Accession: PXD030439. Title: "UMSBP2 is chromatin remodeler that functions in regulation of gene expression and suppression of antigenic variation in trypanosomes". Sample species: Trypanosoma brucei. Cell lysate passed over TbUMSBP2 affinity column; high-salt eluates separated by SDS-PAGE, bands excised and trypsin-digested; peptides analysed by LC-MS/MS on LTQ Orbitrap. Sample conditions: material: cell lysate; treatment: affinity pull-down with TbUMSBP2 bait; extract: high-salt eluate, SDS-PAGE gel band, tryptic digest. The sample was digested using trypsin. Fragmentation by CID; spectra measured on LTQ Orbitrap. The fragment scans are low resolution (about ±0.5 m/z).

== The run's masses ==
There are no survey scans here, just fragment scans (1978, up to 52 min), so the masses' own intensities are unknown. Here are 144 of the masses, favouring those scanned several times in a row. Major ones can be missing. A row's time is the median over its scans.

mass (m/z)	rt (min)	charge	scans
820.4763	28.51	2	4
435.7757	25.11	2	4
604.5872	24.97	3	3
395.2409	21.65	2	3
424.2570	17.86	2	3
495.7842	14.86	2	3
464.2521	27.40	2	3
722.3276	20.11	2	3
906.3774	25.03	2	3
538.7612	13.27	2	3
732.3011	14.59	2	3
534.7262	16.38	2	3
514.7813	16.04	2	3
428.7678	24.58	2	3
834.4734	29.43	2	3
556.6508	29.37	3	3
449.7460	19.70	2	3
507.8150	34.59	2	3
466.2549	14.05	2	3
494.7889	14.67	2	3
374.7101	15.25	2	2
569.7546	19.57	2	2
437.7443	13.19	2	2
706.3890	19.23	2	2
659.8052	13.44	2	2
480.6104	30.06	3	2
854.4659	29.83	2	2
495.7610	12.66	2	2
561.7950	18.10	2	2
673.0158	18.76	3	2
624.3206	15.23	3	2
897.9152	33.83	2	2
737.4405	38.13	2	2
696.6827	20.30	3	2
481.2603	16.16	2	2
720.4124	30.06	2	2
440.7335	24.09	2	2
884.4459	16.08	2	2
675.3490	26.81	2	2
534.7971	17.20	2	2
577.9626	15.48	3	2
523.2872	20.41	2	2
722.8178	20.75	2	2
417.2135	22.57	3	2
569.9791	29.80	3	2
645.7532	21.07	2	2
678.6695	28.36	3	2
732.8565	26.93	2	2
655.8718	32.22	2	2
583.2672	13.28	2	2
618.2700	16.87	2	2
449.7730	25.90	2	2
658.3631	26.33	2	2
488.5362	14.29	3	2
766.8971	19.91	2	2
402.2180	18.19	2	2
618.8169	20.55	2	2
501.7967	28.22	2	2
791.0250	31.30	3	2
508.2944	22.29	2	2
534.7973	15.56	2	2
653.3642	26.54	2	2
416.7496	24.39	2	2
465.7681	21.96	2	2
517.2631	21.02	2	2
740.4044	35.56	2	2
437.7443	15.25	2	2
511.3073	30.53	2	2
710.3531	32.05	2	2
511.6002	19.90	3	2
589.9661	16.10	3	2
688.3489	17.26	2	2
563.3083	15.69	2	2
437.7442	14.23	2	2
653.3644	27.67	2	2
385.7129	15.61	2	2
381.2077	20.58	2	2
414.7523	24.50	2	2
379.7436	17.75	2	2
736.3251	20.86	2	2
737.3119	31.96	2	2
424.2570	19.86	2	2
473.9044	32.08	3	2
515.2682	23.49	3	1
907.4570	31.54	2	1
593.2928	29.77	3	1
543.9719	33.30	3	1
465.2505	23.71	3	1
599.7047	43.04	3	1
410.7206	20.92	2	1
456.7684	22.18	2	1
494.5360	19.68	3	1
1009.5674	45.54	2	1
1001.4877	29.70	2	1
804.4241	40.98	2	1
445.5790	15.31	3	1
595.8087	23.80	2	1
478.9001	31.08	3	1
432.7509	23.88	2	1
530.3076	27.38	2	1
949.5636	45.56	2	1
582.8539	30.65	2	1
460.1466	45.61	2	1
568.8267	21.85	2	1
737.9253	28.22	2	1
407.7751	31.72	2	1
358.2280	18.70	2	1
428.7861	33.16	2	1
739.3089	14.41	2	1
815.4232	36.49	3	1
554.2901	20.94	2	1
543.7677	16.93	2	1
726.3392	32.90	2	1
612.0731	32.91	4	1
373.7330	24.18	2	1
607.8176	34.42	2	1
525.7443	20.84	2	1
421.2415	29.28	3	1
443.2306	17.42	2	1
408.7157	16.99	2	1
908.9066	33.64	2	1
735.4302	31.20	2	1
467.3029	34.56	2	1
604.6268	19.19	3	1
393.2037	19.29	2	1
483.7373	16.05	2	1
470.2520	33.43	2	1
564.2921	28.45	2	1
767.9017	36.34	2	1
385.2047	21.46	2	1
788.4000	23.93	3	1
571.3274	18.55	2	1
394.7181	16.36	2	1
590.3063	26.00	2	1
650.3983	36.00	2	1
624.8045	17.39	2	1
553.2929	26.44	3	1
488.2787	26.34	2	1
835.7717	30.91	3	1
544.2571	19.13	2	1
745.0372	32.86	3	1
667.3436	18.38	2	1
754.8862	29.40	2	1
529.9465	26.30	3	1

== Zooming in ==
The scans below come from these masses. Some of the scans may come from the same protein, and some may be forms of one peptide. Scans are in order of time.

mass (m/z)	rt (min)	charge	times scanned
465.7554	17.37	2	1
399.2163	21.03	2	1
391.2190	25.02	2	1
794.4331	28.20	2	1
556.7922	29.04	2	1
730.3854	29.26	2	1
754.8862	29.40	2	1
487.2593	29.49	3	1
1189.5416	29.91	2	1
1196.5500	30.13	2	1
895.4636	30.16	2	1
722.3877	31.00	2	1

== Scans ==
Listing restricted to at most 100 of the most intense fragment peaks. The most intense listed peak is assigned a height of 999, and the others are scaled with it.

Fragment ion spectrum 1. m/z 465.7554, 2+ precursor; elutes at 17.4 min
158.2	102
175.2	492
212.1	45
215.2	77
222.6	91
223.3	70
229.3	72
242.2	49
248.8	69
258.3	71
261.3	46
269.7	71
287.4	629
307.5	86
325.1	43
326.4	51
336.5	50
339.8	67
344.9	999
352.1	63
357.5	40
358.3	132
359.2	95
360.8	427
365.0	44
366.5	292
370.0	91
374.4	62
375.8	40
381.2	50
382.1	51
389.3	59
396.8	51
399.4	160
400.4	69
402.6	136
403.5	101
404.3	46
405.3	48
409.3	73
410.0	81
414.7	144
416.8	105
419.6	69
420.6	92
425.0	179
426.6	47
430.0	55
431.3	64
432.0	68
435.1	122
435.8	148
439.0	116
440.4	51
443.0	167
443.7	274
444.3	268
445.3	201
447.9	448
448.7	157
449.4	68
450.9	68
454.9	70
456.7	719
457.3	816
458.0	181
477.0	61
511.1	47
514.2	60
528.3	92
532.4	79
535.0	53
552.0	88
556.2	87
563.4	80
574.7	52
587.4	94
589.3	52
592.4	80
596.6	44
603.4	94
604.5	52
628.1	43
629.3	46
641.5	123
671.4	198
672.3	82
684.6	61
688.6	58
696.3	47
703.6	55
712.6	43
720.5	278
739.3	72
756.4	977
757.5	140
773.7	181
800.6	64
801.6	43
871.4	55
ID: no reliable match

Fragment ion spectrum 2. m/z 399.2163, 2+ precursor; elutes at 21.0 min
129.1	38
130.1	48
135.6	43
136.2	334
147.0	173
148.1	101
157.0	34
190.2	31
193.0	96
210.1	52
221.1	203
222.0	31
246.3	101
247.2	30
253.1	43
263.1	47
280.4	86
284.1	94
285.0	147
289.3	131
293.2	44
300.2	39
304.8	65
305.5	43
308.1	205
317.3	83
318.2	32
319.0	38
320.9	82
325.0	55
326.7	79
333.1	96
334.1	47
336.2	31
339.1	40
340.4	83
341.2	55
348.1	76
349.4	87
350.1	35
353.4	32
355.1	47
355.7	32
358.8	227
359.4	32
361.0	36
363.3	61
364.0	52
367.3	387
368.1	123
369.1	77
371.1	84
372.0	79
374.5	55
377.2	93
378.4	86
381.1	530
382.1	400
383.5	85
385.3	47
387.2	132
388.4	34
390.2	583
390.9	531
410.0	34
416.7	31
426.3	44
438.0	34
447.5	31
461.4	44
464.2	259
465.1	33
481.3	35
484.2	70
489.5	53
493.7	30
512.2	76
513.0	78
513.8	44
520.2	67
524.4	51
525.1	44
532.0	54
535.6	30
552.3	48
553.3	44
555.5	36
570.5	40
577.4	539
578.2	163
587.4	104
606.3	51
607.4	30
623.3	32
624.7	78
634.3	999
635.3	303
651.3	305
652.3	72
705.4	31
ID: YGIM[Oxidation]AVK (confidence 99%)
Labelled peaks:
y1-H2O 129.1
y1-NH3 130.1
y1 147.0
b2 221.1
y5^2+ 289.3
y3-NH3 300.2
y3 317.3
p-H2O^2+ 390.2
y4 464.2
y4 isotope 465.1
b4 481.3
b5 552.3
y5 577.4
y5 isotope 578.2
y6 634.3
y6 isotope 635.3
b6 651.3
b6 isotope 652.3

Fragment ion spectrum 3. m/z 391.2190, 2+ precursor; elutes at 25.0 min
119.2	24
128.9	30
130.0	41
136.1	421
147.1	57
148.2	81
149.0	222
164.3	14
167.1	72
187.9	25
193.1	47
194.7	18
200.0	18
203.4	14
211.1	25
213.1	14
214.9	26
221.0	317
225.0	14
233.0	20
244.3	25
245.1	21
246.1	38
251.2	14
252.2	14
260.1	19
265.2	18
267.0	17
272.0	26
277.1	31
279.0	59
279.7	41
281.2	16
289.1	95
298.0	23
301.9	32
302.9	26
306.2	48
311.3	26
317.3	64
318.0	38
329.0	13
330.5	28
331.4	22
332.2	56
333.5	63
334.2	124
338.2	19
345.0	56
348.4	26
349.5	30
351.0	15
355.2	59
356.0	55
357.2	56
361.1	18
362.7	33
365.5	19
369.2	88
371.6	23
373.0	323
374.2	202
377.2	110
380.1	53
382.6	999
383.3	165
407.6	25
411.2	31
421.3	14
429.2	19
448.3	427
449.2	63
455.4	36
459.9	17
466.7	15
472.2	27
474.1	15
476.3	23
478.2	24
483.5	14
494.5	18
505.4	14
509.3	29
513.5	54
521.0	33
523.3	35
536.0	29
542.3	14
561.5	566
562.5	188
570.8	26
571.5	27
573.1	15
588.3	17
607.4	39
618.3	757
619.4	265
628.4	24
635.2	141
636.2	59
Against scan 2, the neutral mass is about 15.99 Da lighter. Shared peaks include that scan's b2, y1 and y3. Moved by the same mass: scan 2's b6 to 635.2, y4 to 448.3, y5 to 561.5, y6 to 618.3.
ID: YGIMAVK (confidence 98%)
Labelled peaks:
y1 147.1
a2 193.1
b2 221.0
y2 246.1
a3 306.2
y3 317.3
b3 334.2
p-H2O^2+ 382.6
y4 448.3
y4 isotope 449.2
y5 561.5
y5 isotope 562.5
y6 618.3
y6 isotope 619.4
b6 635.2
b6 isotope 636.2

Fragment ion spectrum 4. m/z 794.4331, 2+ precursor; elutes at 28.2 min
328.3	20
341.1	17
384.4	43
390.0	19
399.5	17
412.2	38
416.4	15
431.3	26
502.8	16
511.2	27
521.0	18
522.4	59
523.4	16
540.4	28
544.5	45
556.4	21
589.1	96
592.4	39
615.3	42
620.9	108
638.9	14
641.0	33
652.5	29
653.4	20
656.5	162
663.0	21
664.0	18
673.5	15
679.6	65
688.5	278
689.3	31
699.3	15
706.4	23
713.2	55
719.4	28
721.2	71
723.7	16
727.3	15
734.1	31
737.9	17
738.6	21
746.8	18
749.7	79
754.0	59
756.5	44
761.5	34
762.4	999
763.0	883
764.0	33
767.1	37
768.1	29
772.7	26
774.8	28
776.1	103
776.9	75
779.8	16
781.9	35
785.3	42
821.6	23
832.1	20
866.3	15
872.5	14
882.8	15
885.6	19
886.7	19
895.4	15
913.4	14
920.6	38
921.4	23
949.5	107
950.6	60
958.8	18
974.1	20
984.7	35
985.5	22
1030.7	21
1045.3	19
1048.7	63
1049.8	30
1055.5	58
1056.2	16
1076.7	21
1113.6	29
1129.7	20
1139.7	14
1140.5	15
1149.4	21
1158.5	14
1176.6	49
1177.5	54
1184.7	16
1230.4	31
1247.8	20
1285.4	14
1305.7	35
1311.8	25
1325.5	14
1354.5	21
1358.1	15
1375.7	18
ID: LVAGAGAVEM[Oxidation]ELQRK (confidence 99%)
Labelled peaks:
a5 384.4
y3 431.3
b7-H2O 522.4
b7-H2O isotope 523.4
b7 540.4
y4 544.5
y10^2+ 589.1
y5-NH3 656.5
y13^2+ 688.5
y7 949.5
y7 isotope 950.6
y8-H2O 1030.7
y8 1048.7
y8 isotope 1049.8
y10 1176.6
y11 1247.8

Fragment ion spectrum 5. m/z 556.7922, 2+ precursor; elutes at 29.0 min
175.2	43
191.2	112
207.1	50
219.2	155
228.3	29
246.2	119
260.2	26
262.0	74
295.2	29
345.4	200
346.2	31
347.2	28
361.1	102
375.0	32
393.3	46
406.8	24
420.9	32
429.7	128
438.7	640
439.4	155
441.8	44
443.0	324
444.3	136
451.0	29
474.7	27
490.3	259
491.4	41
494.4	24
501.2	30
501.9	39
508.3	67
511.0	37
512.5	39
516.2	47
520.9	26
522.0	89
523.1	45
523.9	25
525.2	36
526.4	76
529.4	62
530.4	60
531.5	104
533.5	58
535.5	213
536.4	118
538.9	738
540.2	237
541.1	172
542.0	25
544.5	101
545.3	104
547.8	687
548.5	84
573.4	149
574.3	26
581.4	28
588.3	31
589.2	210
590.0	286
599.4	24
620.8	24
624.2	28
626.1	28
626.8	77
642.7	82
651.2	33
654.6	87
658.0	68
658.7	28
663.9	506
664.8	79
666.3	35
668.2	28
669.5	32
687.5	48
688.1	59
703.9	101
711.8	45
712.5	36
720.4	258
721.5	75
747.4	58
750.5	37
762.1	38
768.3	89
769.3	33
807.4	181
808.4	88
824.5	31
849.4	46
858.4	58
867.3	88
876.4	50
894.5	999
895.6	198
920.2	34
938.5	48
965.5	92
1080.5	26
ID: FASSFEVVAR (confidence 99%)
Labelled peaks:
y1 175.2
a2 191.2
b2 219.2
y2-H2O 228.3
y2 246.2
y3 345.4
b4 393.3
y8-H2O^2+ 438.7
y4 444.3
b5 540.2
p-H2O^2+ 547.8
y5 573.4
y5 isotope 574.3
b6-H2O 651.2
b6 669.5
y6 720.4
y6 isotope 721.5
b7-H2O 750.5
b7 768.3
b7 isotope 769.3
y7 807.4
y7 isotope 808.4
b8-H2O 849.4
b8 867.3
y8-H2O 876.4
y8 894.5
y8 isotope 895.6
b9 938.5
y9 965.5

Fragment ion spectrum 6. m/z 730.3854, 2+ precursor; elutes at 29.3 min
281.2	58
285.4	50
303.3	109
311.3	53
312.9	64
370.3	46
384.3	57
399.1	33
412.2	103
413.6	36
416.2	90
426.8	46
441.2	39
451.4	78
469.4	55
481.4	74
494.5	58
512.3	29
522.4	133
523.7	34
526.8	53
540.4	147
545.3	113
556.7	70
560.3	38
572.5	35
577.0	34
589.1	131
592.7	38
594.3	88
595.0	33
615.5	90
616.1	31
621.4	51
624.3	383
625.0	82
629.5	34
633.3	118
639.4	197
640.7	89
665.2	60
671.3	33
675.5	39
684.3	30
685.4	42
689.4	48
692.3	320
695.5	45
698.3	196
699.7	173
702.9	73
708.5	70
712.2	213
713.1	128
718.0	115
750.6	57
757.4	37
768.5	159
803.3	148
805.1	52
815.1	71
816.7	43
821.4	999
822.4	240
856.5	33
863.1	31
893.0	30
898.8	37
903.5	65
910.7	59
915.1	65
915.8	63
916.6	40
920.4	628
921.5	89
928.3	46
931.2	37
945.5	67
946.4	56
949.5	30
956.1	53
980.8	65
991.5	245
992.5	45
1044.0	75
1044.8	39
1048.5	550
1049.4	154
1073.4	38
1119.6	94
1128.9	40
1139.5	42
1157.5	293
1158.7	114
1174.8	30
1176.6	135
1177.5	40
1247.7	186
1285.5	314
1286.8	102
Compared with scan 4, this peptide measures about 128.10 Da lighter. Shared peaks include scan 4's b7. Moved by the same mass: that scan's y3 to 303.3 (y2 here), y4 to 416.2 (y3 here), y7 to 821.4 (y6 here), y8 to 920.4 (y7 here), y10 to 1048.5 (y9 here).
ID: LVAGAGAVEM[Oxidation]ELQR (confidence 99%)
Labelled peaks:
y2 303.3
a5 384.3
b5 412.2
y3 416.2
a6 441.2
b6 469.4
a7 512.3
b7-H2O 522.4
b7 540.4
y4 545.3
y10^2+ 560.3
y11^2+ 589.1
y12-H2O^2+ 615.5
b8-H2O 621.4
y12^2+ 624.3
b8 639.4
y5 692.3
b9 768.5
y6-H2O 803.3
y6 821.4
y6 isotope 822.4
y7-NH3 903.5
y7 920.4
y7 isotope 921.5
y8 991.5
y8 isotope 992.5
y9 1048.5
y9 isotope 1049.4
y10 1119.6
b12-H2O 1139.5
b12 1157.5
b12 isotope 1158.7
y11 1176.6
y11 isotope 1177.5
y12 1247.7
b13 1285.5

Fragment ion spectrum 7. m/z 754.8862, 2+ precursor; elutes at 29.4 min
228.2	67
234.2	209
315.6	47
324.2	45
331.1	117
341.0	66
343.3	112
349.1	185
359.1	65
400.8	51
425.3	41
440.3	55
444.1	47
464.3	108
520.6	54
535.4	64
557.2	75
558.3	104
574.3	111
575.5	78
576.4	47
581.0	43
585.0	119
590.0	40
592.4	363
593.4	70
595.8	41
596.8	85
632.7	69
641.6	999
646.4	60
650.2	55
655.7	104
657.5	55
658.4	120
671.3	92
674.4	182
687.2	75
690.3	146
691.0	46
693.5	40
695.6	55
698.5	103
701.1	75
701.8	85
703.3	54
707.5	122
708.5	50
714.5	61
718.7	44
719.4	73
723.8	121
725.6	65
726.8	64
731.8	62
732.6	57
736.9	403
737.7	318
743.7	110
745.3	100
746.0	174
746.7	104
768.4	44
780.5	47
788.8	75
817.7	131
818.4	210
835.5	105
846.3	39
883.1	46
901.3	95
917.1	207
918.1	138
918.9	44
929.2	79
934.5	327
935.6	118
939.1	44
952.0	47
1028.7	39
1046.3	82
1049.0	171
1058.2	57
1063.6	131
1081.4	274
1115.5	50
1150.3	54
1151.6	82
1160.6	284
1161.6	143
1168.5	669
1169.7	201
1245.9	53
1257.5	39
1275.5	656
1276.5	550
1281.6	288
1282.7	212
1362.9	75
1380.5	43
ID: NIISFVQDKDDSK (confidence 99%)
Labelled peaks:
b2 228.2
y2 234.2
b3-NH3 324.2
y3-H2O 331.1
y3 349.1
y4 464.3
b5-H2O 557.2
b5-NH3 558.3
y5-H2O 574.3
y10^2+ 585.0
y5 592.4
y5 isotope 593.4
y11^2+ 641.6
a6 646.4
b6 674.4
y6-NH3 690.3
y6 707.5
y6 isotope 708.5
p-H2O^2+ 746.0
p-NH3^2+ 746.7
y7 835.5
y8 934.5
y8 isotope 935.6
b9-NH3 1028.7
y9-H2O 1063.6
y9 1081.4
y10-NH3 1151.6
b10 1160.6
b10 isotope 1161.6
y10 1168.5
y10 isotope 1169.7
b11-H2O 1257.5
b11 1275.5
b11 isotope 1276.5
y11 1281.6
y11 isotope 1282.7

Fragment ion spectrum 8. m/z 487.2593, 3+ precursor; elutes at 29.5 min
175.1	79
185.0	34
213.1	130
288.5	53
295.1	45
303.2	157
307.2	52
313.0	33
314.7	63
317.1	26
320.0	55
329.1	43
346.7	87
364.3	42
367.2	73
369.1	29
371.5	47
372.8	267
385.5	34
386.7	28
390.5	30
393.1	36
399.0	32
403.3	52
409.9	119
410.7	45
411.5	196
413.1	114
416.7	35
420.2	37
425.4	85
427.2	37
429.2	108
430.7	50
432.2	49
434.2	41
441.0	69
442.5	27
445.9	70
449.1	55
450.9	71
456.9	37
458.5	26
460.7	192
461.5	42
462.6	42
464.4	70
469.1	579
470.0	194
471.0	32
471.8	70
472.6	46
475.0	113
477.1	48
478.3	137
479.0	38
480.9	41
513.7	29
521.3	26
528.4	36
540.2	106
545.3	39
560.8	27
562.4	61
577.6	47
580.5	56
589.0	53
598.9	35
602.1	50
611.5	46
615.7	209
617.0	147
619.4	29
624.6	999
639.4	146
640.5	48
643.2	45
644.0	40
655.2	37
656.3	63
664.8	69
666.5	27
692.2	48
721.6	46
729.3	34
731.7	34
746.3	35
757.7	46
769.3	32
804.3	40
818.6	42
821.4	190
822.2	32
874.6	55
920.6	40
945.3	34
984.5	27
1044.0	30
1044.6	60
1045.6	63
Same neutral mass as scan 6, in a different charge state and at about the same time. Recurring here: scan 6's b6, b7, b8, y2, y4, y5, y6 and y12^2+.
ID: LVAGAGAVEM[Oxidation]ELQR (confidence 99%)
Labelled peaks:
y1 175.1
b2 213.1
y2 303.2
y5^2+ 346.7
y6^2+ 411.5
y7^2+ 460.7
b6 469.1
b6 isotope 470.0
b7 540.2
y4 545.3
y12-NH3^2+ or y12-H2O^2+ 615.7
y12^2+ 624.6
b8 639.4
b8 isotope 640.5
y5 692.2
y6 821.4
b11 1044.6

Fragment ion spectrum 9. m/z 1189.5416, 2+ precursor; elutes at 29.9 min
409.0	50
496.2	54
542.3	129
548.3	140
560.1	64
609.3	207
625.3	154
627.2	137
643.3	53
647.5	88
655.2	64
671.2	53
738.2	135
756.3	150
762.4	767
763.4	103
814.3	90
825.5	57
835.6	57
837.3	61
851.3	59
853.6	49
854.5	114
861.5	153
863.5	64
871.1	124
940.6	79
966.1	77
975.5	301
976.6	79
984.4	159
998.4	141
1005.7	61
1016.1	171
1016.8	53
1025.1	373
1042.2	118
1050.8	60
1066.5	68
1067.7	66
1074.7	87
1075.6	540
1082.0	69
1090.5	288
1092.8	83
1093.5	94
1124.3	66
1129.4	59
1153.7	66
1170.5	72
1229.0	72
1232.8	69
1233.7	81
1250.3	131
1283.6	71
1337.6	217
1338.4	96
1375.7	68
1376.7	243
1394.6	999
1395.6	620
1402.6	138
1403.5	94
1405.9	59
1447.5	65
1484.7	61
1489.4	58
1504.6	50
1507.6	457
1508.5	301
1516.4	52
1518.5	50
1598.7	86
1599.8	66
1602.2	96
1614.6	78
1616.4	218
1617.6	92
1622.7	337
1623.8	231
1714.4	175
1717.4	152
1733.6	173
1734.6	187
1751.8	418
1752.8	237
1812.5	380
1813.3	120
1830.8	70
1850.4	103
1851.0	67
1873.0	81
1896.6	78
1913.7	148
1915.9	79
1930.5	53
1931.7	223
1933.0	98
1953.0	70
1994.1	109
ID: LDTPTVEDIGSC[Carbamidomethyl]DNVDVTDAGGK (confidence 99%)
Labelled peaks:
y6 548.3
b6-H2O 609.3
b6 627.2
b7 756.3
y8 762.4
y8 isotope 763.4
y9 861.5
y10 975.5
y10 isotope 976.6
b9 984.4
y20-H2O^2+ 1016.1
y20^2+ 1025.1
y21-H2O^2+ 1066.5
y21^2+ 1075.6
y11 1090.5
y13 1337.6
y14 1394.6
y14 isotope 1395.6
y15 1507.6
y15 isotope 1508.5
b15-H2O 1598.7
y16 1622.7
y16 isotope 1623.8
y17-H2O 1733.6
y17-H2O isotope 1734.6
y17 1751.8
y17 isotope 1752.8
b17 1830.8
b18 1931.7

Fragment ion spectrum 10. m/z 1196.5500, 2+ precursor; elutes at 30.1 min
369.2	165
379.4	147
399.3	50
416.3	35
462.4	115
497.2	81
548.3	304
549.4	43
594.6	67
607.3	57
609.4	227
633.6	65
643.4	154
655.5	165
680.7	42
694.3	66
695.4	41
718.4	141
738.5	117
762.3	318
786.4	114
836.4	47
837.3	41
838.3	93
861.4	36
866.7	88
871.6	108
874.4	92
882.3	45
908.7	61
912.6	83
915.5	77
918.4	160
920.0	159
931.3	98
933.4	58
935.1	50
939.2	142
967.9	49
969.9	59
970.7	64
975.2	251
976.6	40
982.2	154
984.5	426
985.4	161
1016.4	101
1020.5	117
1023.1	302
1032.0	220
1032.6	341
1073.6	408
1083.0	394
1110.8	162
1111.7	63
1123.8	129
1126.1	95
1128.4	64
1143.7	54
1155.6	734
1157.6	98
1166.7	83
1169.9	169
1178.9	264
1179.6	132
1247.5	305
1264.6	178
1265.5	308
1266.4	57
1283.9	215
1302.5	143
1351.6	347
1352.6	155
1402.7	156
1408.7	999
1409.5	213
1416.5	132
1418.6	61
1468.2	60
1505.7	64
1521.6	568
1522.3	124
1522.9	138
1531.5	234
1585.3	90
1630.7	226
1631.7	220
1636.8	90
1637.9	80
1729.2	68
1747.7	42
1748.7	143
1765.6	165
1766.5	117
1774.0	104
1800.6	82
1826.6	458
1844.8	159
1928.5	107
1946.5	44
Compared with scan 9, the neutral mass is about 14.02 Da heavier. Shared peaks include that scan's b9, y6, y8 and y9. Shifted by that mass: that scan's b17 to 1844.8, y13 to 1351.6, y14 to 1408.7, y15 to 1521.6, y16 to 1636.8.
ID: LDTPTVEDIGSC[Propionamide]DNVDVTDAGGK (confidence 90%)
Labelled peaks:
a4 399.3
y6 548.3
y6 isotope 549.4
b6-H2O 609.4
y8 762.3
y9 861.4
y17-H2O^2+ 874.4
b9 984.5
b9 isotope 985.4
y20-H2O^2+ 1023.1
y20^2+ 1032.0
y21-H2O^2+ 1073.6
b11 1128.4
y12 1264.6
b12 1302.5
y13 1351.6
y13 isotope 1352.6
y14 1408.7
y14 isotope 1409.5
y15 1521.6
b14 1531.5
b15 1630.7
b15 isotope 1631.7
y16 1636.8
y16 isotope 1637.9
y17-H2O 1747.7
y17-NH3 1748.7
y17 1765.6
y17 isotope 1766.5
b17 1844.8

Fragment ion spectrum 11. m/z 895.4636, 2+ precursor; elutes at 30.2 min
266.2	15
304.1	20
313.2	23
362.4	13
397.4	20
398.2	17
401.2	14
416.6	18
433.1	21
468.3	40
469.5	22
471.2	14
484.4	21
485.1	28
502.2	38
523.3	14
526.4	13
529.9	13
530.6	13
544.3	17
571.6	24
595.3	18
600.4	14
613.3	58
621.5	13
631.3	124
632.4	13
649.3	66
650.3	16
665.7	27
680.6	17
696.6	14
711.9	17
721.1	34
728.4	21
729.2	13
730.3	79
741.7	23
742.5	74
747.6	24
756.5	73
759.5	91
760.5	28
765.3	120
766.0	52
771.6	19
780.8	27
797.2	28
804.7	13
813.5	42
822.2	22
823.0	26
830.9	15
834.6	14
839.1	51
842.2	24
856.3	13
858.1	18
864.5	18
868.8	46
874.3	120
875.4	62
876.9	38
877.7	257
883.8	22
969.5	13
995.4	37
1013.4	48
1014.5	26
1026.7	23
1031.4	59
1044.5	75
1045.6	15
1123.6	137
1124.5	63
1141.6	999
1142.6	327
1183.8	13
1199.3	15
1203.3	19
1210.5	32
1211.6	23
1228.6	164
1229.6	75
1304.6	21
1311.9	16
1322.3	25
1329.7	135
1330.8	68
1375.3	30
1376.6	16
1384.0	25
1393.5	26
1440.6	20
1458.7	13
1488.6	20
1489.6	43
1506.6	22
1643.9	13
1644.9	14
ID: LFAETSPGLDQYAIHK (confidence 99%)
Labelled peaks:
a4 433.1
y4 468.3
y5-H2O 613.3
y5 or b6-H2O 631.3
b6 649.3
b6 isotope 650.3
b7-H2O 728.4
y6 759.5
y6 isotope 760.5
y14^2+ 765.3
y15^2+ 839.1
y7 874.3
y7 isotope 875.4
b10-H2O 1013.4
b10-H2O isotope 1014.5
b10 1031.4
y9 1044.5
y9 isotope 1045.6
y10-H2O 1123.6
y10 1141.6
y10 isotope 1142.6
y11-H2O 1210.5
y11 1228.6
y11 isotope 1229.6
b12-H2O 1304.6
y12 1329.7
y12 isotope 1330.8
b13 1393.5
y13-H2O 1440.6
b14-H2O 1488.6
b14-NH3 1489.6
b14 1506.6

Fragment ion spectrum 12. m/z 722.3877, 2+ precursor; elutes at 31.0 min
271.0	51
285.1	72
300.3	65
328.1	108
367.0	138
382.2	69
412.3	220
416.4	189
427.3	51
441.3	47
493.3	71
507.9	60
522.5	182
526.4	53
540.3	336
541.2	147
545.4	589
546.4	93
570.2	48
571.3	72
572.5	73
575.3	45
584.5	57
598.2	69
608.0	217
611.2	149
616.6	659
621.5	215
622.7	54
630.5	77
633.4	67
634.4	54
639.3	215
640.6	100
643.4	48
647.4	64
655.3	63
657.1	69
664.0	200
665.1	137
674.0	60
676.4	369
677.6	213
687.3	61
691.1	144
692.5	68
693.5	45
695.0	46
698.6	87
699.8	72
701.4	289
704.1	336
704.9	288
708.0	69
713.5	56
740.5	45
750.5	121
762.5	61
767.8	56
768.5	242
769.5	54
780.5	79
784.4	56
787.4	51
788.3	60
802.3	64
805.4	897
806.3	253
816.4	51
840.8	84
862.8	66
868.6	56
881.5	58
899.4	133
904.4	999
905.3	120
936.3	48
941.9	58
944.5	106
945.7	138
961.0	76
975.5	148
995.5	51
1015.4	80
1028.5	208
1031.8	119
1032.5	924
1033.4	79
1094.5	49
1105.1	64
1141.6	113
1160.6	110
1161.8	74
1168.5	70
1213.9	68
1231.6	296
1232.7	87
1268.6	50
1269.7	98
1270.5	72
Relative to scan 8, the neutral mass is about 16.00 Da lighter. Recurring here: scan 8's b7, b8 and y4. Moved by the same mass, divided by the ion's charge: scan 8's b11 to 1028.5, y5 to 676.4, y6 to 805.4, y12^2+ to 616.6.
ID: LVAGAGAVEMELQR (confidence 99%)
Labelled peaks:
b5 412.3
y3 416.4
a6 441.3
b7 540.3
b7 isotope 541.2
y4 545.4
y4 isotope 546.4
y12^2+ 616.6
b8-H2O 621.5
b8 639.3
y5 676.4
a9 740.5
b9 768.5
b9 isotope 769.5
y6-H2O 787.4
y6 805.4
y6 isotope 806.3
b10-H2O 881.5
b10 899.4
y7 904.4
y7 isotope 905.3
y8 975.5
b11 1028.5
y9 1032.5
y9 isotope 1033.4
b12 1141.6
y11 1160.6
y12 1231.6
y12 isotope 1232.7
b13 1269.7
b13 isotope 1270.5

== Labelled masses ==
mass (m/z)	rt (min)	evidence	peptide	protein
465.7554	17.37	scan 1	unknown	-
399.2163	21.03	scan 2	YGIM[Oxidation]AVK	CCT-theta (Q38AE5)
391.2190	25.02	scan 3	YGIMAVK	CCT-theta (Q38AE5)
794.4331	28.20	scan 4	LVAGAGAVEM[Oxidation]ELQRK	CCT-theta (Q38AE5)
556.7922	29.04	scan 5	FASSFEVVAR	CCT-theta (Q38AE5)
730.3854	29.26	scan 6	LVAGAGAVEM[Oxidation]ELQR	CCT-theta (Q38AE5)
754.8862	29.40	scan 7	NIISFVQDKDDSK	CCT-theta (Q38AE5)
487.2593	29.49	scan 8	LVAGAGAVEM[Oxidation]ELQR	CCT-theta (Q38AE5)
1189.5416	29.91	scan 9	LDTPTVEDIGSC[Carbamidomethyl]DNVDVTDAGGK	CCT-theta (Q38AE5)
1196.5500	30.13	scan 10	LDTPTVEDIGSC[Propionamide]DNVDVTDAGGK	CCT-theta (Q38AE5)
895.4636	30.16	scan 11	LFAETSPGLDQYAIHK	CCT-theta (Q38AE5)
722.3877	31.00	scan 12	LVAGAGAVEMELQR	CCT-theta (Q38AE5)

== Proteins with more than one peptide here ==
- Scans 2, 3, 4, 5, 6, 7, 8, 9, 10, 11 and 12: 7 peptides of CCT-theta (Tb10.6k15.2330, Q38AE5). These scans cover residues 303-309, 331-366, 403-417 and 420-445 of its 537 residues.